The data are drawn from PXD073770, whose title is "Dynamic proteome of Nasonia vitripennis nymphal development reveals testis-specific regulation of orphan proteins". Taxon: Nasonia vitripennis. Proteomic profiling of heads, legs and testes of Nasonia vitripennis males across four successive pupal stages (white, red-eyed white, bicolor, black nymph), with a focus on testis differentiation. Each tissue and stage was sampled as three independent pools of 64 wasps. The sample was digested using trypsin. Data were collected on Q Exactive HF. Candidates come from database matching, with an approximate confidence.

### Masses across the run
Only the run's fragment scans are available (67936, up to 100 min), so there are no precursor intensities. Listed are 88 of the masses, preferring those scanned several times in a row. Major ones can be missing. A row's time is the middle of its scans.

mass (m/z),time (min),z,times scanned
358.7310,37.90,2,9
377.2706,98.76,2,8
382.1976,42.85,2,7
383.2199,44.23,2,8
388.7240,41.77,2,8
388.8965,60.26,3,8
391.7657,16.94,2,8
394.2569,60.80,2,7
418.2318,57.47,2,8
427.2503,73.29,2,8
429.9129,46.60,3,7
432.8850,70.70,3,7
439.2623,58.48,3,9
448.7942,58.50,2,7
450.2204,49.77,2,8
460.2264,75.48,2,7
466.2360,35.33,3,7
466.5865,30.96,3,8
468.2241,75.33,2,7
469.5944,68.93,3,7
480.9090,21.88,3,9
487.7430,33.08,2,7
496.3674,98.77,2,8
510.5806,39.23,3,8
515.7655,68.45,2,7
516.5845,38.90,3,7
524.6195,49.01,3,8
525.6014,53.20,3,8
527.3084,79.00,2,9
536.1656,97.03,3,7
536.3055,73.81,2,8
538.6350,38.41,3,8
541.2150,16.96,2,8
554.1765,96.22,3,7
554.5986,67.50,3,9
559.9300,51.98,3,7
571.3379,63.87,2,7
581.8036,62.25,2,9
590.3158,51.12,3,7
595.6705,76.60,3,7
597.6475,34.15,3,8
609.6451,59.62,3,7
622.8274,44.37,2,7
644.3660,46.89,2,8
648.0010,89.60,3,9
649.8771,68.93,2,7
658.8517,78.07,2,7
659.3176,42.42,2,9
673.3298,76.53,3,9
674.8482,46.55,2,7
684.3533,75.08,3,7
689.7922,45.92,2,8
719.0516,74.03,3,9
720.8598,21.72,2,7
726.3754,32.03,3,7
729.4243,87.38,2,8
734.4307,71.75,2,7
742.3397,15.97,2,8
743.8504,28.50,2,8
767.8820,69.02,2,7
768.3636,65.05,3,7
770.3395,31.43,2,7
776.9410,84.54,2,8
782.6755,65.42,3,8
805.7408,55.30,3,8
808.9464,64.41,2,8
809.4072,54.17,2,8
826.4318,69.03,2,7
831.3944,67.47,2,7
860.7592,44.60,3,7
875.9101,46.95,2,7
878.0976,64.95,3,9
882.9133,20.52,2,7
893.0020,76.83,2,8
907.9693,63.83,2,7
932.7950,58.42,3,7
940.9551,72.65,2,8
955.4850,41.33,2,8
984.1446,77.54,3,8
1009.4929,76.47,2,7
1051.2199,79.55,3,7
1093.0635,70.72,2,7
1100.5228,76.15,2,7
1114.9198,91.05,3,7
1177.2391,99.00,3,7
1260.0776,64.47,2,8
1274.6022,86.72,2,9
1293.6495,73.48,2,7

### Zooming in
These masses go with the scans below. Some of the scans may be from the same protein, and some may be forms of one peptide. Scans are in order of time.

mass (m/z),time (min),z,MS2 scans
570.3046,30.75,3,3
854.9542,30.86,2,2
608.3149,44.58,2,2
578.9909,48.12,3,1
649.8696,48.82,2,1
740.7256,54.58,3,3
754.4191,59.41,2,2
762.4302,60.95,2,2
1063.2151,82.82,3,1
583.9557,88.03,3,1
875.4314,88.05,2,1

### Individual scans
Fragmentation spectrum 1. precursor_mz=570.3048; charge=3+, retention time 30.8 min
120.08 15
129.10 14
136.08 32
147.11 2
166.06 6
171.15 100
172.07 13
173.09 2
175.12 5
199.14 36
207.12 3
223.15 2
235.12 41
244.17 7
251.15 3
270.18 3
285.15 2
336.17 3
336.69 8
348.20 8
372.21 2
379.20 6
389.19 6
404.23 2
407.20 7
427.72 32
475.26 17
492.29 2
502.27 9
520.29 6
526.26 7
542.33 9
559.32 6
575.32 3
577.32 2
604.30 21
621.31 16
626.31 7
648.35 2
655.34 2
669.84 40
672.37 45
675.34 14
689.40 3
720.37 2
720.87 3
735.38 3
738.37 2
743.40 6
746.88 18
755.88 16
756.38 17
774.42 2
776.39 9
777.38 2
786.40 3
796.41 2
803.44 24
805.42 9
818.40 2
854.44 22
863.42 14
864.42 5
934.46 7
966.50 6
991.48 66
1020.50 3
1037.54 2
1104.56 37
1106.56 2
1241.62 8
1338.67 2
Peak annotations: 175.12 y1, 404.23 y3, 475.26 y4, 604.30 y5, 675.34 y6, 776.39 y7, 863.42 y8, 934.46 y9, 991.48 y10, 1104.56 y11, 1241.62 y12, 621.31 y12^2, 1338.67 y13, 669.84 y13^2, 720.37 y14^2, 755.88 y15^2, 805.42 y16^2, 199.14 b2, 270.18 b3, 746.88 y15-H2O^2, 796.41 y16-H2O^2, 171.15 a2, 173.09 internal AT, 207.12 internal PH-CO, 223.15 internal HL-CO, 235.12 internal PH, 251.15 internal HL, 336.17 internal TPH, 348.20 internal PHL, 407.20 internal ATPH, 756.38 y15^2 iso1
Peptide matches:
1. VVATPHLGASTAEAQTR (confident)

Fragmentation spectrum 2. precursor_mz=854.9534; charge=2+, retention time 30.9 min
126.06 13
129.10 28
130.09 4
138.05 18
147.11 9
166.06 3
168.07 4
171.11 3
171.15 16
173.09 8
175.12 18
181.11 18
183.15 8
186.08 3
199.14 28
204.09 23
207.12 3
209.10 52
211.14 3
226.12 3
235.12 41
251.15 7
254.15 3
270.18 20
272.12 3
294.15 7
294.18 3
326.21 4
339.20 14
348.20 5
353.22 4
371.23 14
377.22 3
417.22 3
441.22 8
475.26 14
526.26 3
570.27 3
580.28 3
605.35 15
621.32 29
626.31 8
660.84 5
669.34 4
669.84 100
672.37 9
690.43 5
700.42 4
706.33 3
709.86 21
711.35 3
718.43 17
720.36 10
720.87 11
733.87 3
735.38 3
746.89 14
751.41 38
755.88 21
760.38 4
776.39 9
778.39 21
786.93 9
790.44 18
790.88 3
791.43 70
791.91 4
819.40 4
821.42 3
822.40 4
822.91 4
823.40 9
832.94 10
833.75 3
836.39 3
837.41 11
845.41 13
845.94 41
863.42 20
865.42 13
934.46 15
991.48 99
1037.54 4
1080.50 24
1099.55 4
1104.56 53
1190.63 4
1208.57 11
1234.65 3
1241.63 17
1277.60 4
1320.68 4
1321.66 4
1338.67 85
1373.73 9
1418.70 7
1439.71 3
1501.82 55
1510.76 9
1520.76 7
The same neutral mass as scan 1, at another charge and at about the same time. The peaks in common include that scan's y10, y11, y12, y12^2, y13, y13^2, y14^2 and y15^2.
Peak annotations: 175.12 y1, 475.26 y4, 776.39 y7, 863.42 y8, 934.46 y9, 991.48 y10, 1104.56 y11, 1241.63 y12, 621.32 y12^2, 1338.67 y13, 669.84 y13^2, 1439.71 y14, 720.36 y14^2, 1510.76 y15, 755.88 y15^2, 199.14 b2, 270.18 b3, 371.23 b4, 605.35 b6, 718.43 b7, 1234.65 b13, 845.41 y8-H2O, 1320.68 y13-H2O, 1321.66 y13-NH3, 660.84 y13-H2O^2, 746.89 y15-H2O^2, 353.22 b4-H2O, 700.42 b7-H2O, 171.15 a2, 690.43 a7, 845.94 parent-H2O^2, 171.11 internal VA, 173.09 internal AT, 207.12 internal PH-CO, 235.12 internal PH, 251.15 internal HL, 272.12 internal AEA, 348.20 internal PHL, 720.87 y14^2 iso1
Peptide matches:
1. VVATPHLGASTAEAQTR (confident)

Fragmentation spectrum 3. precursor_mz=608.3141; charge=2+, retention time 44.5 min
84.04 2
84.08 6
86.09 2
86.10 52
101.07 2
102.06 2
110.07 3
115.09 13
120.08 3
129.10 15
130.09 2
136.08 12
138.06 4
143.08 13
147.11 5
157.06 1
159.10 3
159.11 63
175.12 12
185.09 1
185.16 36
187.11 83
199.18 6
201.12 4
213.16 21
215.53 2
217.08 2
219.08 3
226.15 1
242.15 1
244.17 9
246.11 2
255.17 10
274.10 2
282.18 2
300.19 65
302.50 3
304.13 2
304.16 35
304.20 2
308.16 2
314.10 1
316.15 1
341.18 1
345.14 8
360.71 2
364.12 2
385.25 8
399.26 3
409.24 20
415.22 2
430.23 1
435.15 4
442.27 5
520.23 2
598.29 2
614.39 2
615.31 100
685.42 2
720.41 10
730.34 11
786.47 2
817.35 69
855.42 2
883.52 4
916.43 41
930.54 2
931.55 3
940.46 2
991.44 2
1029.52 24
Peak annotations: 175.12 y1, 304.16 y2, 615.31 y5, 308.16 y5^2, 730.34 y6, 916.43 y8, 1029.52 y9, 187.11 b2, 300.19 b3, 399.26 b4, 598.29 y5-NH3, 282.18 b3-H2O, 159.11 a2, 185.16 internal VL-CO, 213.16 internal VL, 415.22 internal LVSD, 84.04 Imm-E-H2O, 86.10 Imm-L/I, 102.06 Imm-E
Peptide matches:
1. SVLVSDPVDER (confident)
Probable second peptide in the scan: AASDIAM[Oxidation]TDLPPTHPIR [z=3] - 143.08 b2, 345.14 b4, 385.25 y3, 720.41 y6, 930.54 y8

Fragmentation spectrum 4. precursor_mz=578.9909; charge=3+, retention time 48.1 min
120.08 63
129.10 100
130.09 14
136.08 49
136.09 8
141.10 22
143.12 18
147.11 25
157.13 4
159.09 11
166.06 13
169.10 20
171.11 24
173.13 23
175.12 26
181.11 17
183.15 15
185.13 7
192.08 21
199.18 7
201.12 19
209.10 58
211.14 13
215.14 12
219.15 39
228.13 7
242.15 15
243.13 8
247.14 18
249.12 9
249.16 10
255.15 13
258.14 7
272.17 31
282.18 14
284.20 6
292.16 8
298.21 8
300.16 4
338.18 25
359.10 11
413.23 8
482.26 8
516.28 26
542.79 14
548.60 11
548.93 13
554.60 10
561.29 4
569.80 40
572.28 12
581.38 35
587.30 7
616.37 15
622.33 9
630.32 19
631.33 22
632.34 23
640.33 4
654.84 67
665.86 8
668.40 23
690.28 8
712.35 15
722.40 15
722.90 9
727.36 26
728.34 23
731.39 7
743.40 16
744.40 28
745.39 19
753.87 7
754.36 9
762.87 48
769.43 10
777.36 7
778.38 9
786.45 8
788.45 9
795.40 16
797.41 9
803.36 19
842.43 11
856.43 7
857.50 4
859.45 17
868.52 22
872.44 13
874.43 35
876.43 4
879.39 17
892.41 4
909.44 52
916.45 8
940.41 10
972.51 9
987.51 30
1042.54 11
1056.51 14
Peak annotations: 147.11 y1, 631.33 y5, 857.50 y7, 665.86 y11^2, 722.40 y12^2, 786.45 y13^2, 292.16 b2, 129.10 y1-H2O, 130.09 y1-NH3, 258.14 y2-NH3, 136.08 Imm-Y
Peptide matches:
1. YKLSKEELINELQK (fairly confident)
Probable second peptide in the scan: LGLEINPSQGK [z=2] - 171.11 b2, 284.20 b3, 413.23 b4, 516.28 y5, 630.32 y6, 743.40 y7, 872.44 y8, 1042.54 y10

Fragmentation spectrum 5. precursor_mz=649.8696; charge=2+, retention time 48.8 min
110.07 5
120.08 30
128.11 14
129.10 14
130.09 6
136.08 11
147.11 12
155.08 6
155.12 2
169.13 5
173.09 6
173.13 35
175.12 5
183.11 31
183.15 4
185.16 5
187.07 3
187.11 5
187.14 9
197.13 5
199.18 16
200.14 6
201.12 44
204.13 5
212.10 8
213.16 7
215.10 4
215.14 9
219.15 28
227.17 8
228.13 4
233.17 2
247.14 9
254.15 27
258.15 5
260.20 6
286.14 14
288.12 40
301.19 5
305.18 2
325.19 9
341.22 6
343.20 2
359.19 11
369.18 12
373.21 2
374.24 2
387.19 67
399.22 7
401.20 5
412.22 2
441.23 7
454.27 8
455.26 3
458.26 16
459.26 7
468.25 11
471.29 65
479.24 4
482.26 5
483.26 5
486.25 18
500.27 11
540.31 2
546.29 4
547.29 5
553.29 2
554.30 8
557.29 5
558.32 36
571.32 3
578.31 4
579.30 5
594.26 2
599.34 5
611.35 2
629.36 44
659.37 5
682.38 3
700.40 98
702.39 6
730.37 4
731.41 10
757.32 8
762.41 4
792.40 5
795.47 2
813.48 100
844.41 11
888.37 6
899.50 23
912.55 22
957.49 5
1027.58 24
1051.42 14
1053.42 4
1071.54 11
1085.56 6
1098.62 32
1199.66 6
Peak annotations: 147.11 y1, 260.20 y2, 374.24 y3, 471.29 y4, 558.32 y5, 629.36 y6, 700.40 y7, 813.48 y8, 912.55 y9, 1027.58 y10, 1098.62 y11, 1199.66 y12, 201.12 b2, 387.19 b4, 486.25 b5, 599.34 b6, 129.10 y1-H2O, 130.09 y1-NH3, 454.27 y4-NH3, 540.31 y5-H2O, 611.35 y6-H2O, 682.38 y7-H2O, 795.47 y8-H2O, 183.11 b2-H2O, 254.15 b3-H2O, 369.18 b4-H2O, 468.25 b5-H2O, 173.13 a2, 359.19 a4, 155.08 internal TA-H2O, 173.09 internal TA, 185.16 internal VI-CO, 187.07 internal AD, 187.11 internal DV-CO, 200.14 internal NL-CO, 212.10 internal PN, 213.16 internal VI, 215.10 internal DV, 228.13 internal NL, 286.14 internal ADV, 288.12 internal TAD, 325.19 internal PNL, 343.20 internal IAAS, 399.22 internal ADVI, 412.22 internal SPNL
Peptide matches:
1. VTADVIAASPNLK (confident)

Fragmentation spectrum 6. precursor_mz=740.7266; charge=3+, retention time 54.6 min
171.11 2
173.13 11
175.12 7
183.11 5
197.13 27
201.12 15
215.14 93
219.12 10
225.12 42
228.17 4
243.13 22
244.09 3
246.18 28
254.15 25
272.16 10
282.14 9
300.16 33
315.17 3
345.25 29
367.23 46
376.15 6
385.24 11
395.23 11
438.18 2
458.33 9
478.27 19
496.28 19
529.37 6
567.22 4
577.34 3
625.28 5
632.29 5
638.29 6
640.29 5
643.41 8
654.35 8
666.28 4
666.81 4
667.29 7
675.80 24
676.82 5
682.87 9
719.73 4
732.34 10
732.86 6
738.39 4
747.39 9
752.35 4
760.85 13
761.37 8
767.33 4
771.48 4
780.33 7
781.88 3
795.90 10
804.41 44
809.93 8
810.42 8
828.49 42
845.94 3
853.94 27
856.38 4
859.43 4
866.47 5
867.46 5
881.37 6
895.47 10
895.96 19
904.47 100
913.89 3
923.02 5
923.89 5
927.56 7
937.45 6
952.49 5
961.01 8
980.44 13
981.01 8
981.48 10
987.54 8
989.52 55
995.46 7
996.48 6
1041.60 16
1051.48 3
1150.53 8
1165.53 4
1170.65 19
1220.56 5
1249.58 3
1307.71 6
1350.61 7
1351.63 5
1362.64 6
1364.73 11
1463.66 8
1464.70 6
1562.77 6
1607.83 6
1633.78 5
Peak annotations: 246.18 y2, 345.25 y3, 173.13 y3^2, 458.33 y4, 529.37 y5, 643.41 y6, 771.48 y7, 828.49 y8, 927.56 y9, 1041.60 y10, 1170.65 y11, 1307.71 y12, 654.35 y12^2, 1364.73 y13, 682.87 y13^2, 747.39 y14^2, 1607.83 y15, 804.41 y15^2, 853.94 y16^2, 904.47 y17^2, 961.01 y18^2, 989.52 y19^2, 243.13 b2, 300.16 b3, 228.17 y2-H2O, 738.39 y14-H2O^2, 795.90 y15-NH3^2, 895.96 y17-NH3^2, 981.01 y19-NH3^2, 225.12 b2-H2O, 282.14 b3-H2O, 395.23 b4-H2O, 496.28 b5-H2O, 215.14 a2, 272.16 a3, 171.11 internal LG, 183.11 internal TV-H2O, 201.12 internal TV, 244.09 internal NE, 315.17 internal TVN, 385.24 internal LGIT, 438.18 internal NEGH
Peptide matches:
1. ELGITVNEGHENVGQNAIVVK (confident)

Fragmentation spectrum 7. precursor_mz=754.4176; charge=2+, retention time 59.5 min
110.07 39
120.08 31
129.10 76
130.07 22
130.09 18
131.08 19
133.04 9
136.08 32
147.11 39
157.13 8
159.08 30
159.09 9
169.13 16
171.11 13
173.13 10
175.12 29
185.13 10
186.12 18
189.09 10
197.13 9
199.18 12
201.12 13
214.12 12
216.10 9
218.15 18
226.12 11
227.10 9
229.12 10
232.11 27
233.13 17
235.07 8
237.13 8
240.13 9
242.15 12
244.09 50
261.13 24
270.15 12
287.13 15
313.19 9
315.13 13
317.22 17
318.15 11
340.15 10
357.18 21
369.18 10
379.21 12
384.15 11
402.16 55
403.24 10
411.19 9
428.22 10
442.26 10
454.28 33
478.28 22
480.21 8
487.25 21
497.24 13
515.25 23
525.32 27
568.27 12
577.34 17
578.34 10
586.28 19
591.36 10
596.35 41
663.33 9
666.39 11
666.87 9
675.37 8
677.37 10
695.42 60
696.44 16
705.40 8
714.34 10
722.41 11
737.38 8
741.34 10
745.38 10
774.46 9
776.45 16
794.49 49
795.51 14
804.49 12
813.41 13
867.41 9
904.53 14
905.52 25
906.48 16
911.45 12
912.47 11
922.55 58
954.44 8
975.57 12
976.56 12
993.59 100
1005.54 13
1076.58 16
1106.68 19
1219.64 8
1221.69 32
Peak annotations: 147.11 y1, 218.15 y2, 317.22 y3, 454.28 y4, 525.32 y5, 596.35 y6, 695.42 y7, 794.49 y8, 922.55 y9, 993.59 y10, 1106.68 y11, 1221.69 y12, 159.08 b2, 287.13 b3, 402.16 b4, 515.25 b5, 586.28 b6, 714.34 b7, 813.41 b8, 912.47 b9, 129.10 y1-H2O, 130.09 y1-NH3, 201.12 y2-NH3, 905.52 y9-NH3, 976.56 y10-NH3, 666.87 y13-NH3^2, 384.15 b4-H2O, 497.24 b5-H2O, 568.27 b6-H2O, 131.08 a2, 487.25 a5, 157.13 internal LA-CO, 171.11 internal VA, 185.13 internal LA, 216.10 internal QD-CO, 229.12 internal DL, 237.13 internal HV, 242.15 internal VAA, 244.09 internal QD, 313.19 internal LAQ, 315.13 internal AQD, 357.18 internal QDL, 379.21 internal VAAH, 428.22 internal AQDL, 110.07 Imm-H
Peptide matches:
1. SAQDLAQVVAAHVAK (confident)

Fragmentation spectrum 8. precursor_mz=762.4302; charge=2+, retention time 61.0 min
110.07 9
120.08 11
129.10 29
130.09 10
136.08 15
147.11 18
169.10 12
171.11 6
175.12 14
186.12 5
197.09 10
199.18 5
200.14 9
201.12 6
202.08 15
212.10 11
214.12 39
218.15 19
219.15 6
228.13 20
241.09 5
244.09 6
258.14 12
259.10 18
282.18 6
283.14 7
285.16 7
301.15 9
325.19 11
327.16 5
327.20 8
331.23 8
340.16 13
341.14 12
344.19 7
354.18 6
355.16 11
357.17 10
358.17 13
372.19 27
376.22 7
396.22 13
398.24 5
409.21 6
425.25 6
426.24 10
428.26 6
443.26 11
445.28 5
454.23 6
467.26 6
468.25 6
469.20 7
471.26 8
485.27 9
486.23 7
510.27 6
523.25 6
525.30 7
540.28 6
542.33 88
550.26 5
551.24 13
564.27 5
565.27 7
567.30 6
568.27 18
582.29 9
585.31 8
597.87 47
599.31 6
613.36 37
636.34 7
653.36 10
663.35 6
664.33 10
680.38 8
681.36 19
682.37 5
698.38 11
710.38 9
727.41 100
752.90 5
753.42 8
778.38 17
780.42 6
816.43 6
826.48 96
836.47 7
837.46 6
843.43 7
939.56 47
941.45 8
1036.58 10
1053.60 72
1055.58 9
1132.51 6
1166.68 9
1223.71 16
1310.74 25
Peak annotations: 147.11 y1, 218.15 y2, 331.23 y3, 445.28 y4, 542.33 y5, 613.36 y6, 727.41 y7, 826.48 y8, 939.56 y9, 1053.60 y10, 1166.68 y11, 1223.71 y12, 1310.74 y13, 214.12 b2, 301.15 b3, 358.17 b4, 471.26 b5, 698.38 b7, 129.10 y1-H2O, 130.09 y1-NH3, 200.14 y2-H2O, 201.12 y2-NH3, 525.30 y5-NH3, 710.38 y7-NH3, 1036.58 y10-NH3, 197.09 b2-NH3, 283.14 b3-H2O, 340.16 b4-H2O, 341.14 b4-NH3, 454.23 b5-NH3, 568.27 b6-NH3, 680.38 b7-H2O, 681.36 b7-NH3, 780.42 b8-NH3, 186.12 a2, 443.26 a5, 753.42 parent-H2O^2, 169.10 internal AP, 171.11 internal GL, 202.08 internal NS, 212.10 internal PN, 228.13 internal LN, 241.09 internal NSG-H2O, 258.14 internal SGL, 259.10 internal NSG, 285.16 internal GLN, 325.19 internal PNL, 327.20 internal NLV, 372.19 internal NSGL, 396.22 internal APNL, 398.24 internal GLNL
Peptide matches:
1. VNSGLNLVNAPNLAK (confident)

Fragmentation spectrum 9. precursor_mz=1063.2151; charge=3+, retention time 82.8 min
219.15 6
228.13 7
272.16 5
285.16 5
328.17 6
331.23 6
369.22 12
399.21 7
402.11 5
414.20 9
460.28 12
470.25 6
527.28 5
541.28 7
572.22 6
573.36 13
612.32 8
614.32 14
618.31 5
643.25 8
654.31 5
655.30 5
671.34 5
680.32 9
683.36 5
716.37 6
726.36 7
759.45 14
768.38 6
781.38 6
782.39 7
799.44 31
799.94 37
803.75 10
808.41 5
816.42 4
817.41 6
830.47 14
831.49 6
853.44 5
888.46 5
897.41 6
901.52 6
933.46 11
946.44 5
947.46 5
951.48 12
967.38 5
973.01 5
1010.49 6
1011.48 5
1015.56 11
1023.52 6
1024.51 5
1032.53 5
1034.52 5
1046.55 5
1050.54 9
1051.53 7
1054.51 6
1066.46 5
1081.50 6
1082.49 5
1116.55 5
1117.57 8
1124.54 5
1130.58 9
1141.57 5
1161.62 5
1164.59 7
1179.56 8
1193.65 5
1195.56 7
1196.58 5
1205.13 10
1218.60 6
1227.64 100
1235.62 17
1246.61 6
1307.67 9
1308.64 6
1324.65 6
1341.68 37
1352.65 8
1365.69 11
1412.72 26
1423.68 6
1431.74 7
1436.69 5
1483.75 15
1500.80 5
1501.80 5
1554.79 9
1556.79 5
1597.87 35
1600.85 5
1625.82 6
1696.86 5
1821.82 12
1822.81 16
Peak annotations: 331.23 y3, 460.28 y4, 573.36 y5, 759.45 y6, 830.47 y7, 901.52 y8, 1015.56 y9, 1130.58 y10, 1227.64 y11, 614.32 y11^2, 1341.68 y12, 671.34 y12^2, 1412.72 y13, 1483.75 y14, 1554.79 y15, 1625.82 y16, 680.32 b6, 781.38 b7, 951.48 b9, 1050.54 b10, 1164.59 b11, 1235.62 b12, 618.31 b12^2, 1431.74 b14, 716.37 b14^2, 817.41 b16^2, 888.46 b18^2, 1179.56 b24^2, 1324.65 y12-NH3, 933.46 b9-H2O, 1032.53 b10-H2O, 1218.60 b12-NH3, 808.41 b16-H2O^2, 285.16 internal VNA, 399.21 internal APVM, 541.28 internal PVMAAA
Peptide matches:
1. SDKYSVTGIVNAPVMAAAANPDNAAWIELAK (fairly confident)

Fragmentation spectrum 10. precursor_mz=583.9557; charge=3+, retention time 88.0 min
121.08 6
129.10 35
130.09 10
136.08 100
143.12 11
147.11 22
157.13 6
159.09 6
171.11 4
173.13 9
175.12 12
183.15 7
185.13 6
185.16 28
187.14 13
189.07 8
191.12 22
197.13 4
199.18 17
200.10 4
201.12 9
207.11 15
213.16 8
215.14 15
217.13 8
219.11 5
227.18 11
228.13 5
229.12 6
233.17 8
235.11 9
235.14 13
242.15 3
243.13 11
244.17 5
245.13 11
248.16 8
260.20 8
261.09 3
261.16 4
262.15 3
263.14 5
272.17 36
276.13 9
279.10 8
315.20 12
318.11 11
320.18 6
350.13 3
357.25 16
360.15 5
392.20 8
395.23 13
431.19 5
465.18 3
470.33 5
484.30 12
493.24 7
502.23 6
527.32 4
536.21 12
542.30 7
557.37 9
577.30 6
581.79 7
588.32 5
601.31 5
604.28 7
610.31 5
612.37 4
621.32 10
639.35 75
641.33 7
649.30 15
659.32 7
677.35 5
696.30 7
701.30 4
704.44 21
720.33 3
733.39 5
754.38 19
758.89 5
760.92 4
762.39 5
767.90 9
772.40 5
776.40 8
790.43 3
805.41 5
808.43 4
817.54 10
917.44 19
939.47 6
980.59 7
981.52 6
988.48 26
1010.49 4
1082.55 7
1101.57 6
Peak annotations: 147.11 y1, 248.16 y2, 395.23 y3, 542.30 y4, 639.35 y5, 320.18 y5^2, 754.38 y6, 917.44 y7, 988.48 y8, 1101.57 y9, 219.11 b2, 276.13 b3, 649.30 b6, 762.39 b7, 129.10 y1-H2O, 130.09 y1-NH3, 263.14 y4-NH3^2, 191.12 a2, 318.11 internal GME, 350.13 internal AYD, 360.15 internal DPF, 392.20 internal PFF, 431.19 internal GMEI, 465.18 internal FGME, 493.24 internal PFFT, 136.08 Imm-Y
Peptide matches:
1. AFGMEIIAYDPFFTK (confident)
Probable second peptide in the scan: TLAQLIVAYAQFDPAK [z=3] - 215.14 b2, 315.20 y3, 527.32 b5, 577.30 y5, 776.40 y7, 1010.49 y9

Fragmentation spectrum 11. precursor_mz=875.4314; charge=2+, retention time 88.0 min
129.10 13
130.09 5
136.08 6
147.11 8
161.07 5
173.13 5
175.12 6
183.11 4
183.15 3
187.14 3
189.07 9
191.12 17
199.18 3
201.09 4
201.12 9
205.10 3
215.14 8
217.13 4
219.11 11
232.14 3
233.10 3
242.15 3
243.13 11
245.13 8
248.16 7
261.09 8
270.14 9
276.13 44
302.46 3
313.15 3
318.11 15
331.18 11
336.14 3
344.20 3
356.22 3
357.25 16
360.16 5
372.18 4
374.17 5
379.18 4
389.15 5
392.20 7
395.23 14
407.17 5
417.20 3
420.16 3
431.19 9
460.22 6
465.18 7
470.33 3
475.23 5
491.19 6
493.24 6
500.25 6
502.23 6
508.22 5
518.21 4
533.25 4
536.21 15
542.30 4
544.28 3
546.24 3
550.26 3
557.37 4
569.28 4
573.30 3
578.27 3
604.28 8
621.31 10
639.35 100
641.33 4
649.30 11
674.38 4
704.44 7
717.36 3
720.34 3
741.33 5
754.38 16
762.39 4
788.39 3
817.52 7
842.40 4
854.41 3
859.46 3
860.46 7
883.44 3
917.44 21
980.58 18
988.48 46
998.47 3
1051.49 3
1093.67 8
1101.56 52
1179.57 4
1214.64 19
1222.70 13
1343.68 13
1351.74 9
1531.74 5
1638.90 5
Same neutral mass as scan 10, at another charge and at about the same time. Recurring here: scan 10's y2, y3, y4, y5, y6, y7, y8 and y9.
Peak annotations: 147.11 y1, 248.16 y2, 395.23 y3, 542.30 y4, 639.35 y5, 754.38 y6, 917.44 y7, 988.48 y8, 1101.56 y9, 1214.64 y10, 1343.68 y11, 1531.74 y13, 219.11 b2, 276.13 b3, 407.17 b4, 536.21 b5, 649.30 b6, 762.39 b7, 129.10 y1-H2O, 130.09 y1-NH3, 518.21 b5-H2O, 191.12 a2, 379.18 a4, 508.22 a5, 161.07 internal GM-CO, 189.07 internal GM, 205.10 internal FG, 215.14 internal EI-CO, 217.13 internal PF-CO, 233.10 internal ME-CO, 243.13 internal EI, 245.13 internal PF, 261.09 internal ME, 318.11 internal GME, 336.14 internal FGM, 356.22 internal EII, 360.16 internal DPF, 374.17 internal MEI, 392.20 internal PFF, 431.19 internal GMEI, 465.18 internal FGME, 493.24 internal PFFT, 136.08 Imm-Y
Peptide matches:
1. AFGMEIIAYDPFFTK (confident)

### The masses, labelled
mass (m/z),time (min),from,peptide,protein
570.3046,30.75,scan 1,VVATPHLGASTAEAQTR,D-3-phosphoglycerate dehydrogenase (A0A7M7G255)
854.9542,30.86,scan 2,VVATPHLGASTAEAQTR,D-3-phosphoglycerate dehydrogenase (A0A7M7G255)
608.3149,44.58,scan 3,SVLVSDPVDER,D-3-phosphoglycerate dehydrogenase (A0A7M7G255)
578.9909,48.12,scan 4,YKLSKEELINELQK,D-3-phosphoglycerate dehydrogenase (A0A7M7G255)
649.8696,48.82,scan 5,VTADVIAASPNLK,D-3-phosphoglycerate dehydrogenase (A0A7M7G255)
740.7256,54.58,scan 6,ELGITVNEGHENVGQNAIVVK,D-3-phosphoglycerate dehydrogenase (A0A7M7G255)
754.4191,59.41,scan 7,SAQDLAQVVAAHVAK,D-3-phosphoglycerate dehydrogenase (A0A7M7G255)
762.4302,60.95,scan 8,VNSGLNLVNAPNLAK,D-3-phosphoglycerate dehydrogenase (A0A7M7G255)
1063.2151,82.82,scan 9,SDKYSVTGIVNAPVMAAAANPDNAAWIELAK,D-3-phosphoglycerate dehydrogenase (A0A7M7G255)
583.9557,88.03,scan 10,AFGMEIIAYDPFFTK,D-3-phosphoglycerate dehydrogenase (A0A7M7G255)
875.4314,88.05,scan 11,AFGMEIIAYDPFFTK,D-3-phosphoglycerate dehydrogenase (A0A7M7G255)

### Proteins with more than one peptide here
- Scans 1, 2, 3, 4, 5, 6, 7, 8, 9, 10 and 11: 9 peptides of D-3-phosphoglycerate dehydrogenase (100116297, A0A7M7G255). These scans cover residues 7-17, 33-46, 58-70, 165-179, 280-296, 312-342, 388-423 and 465-479 of its 511 residues.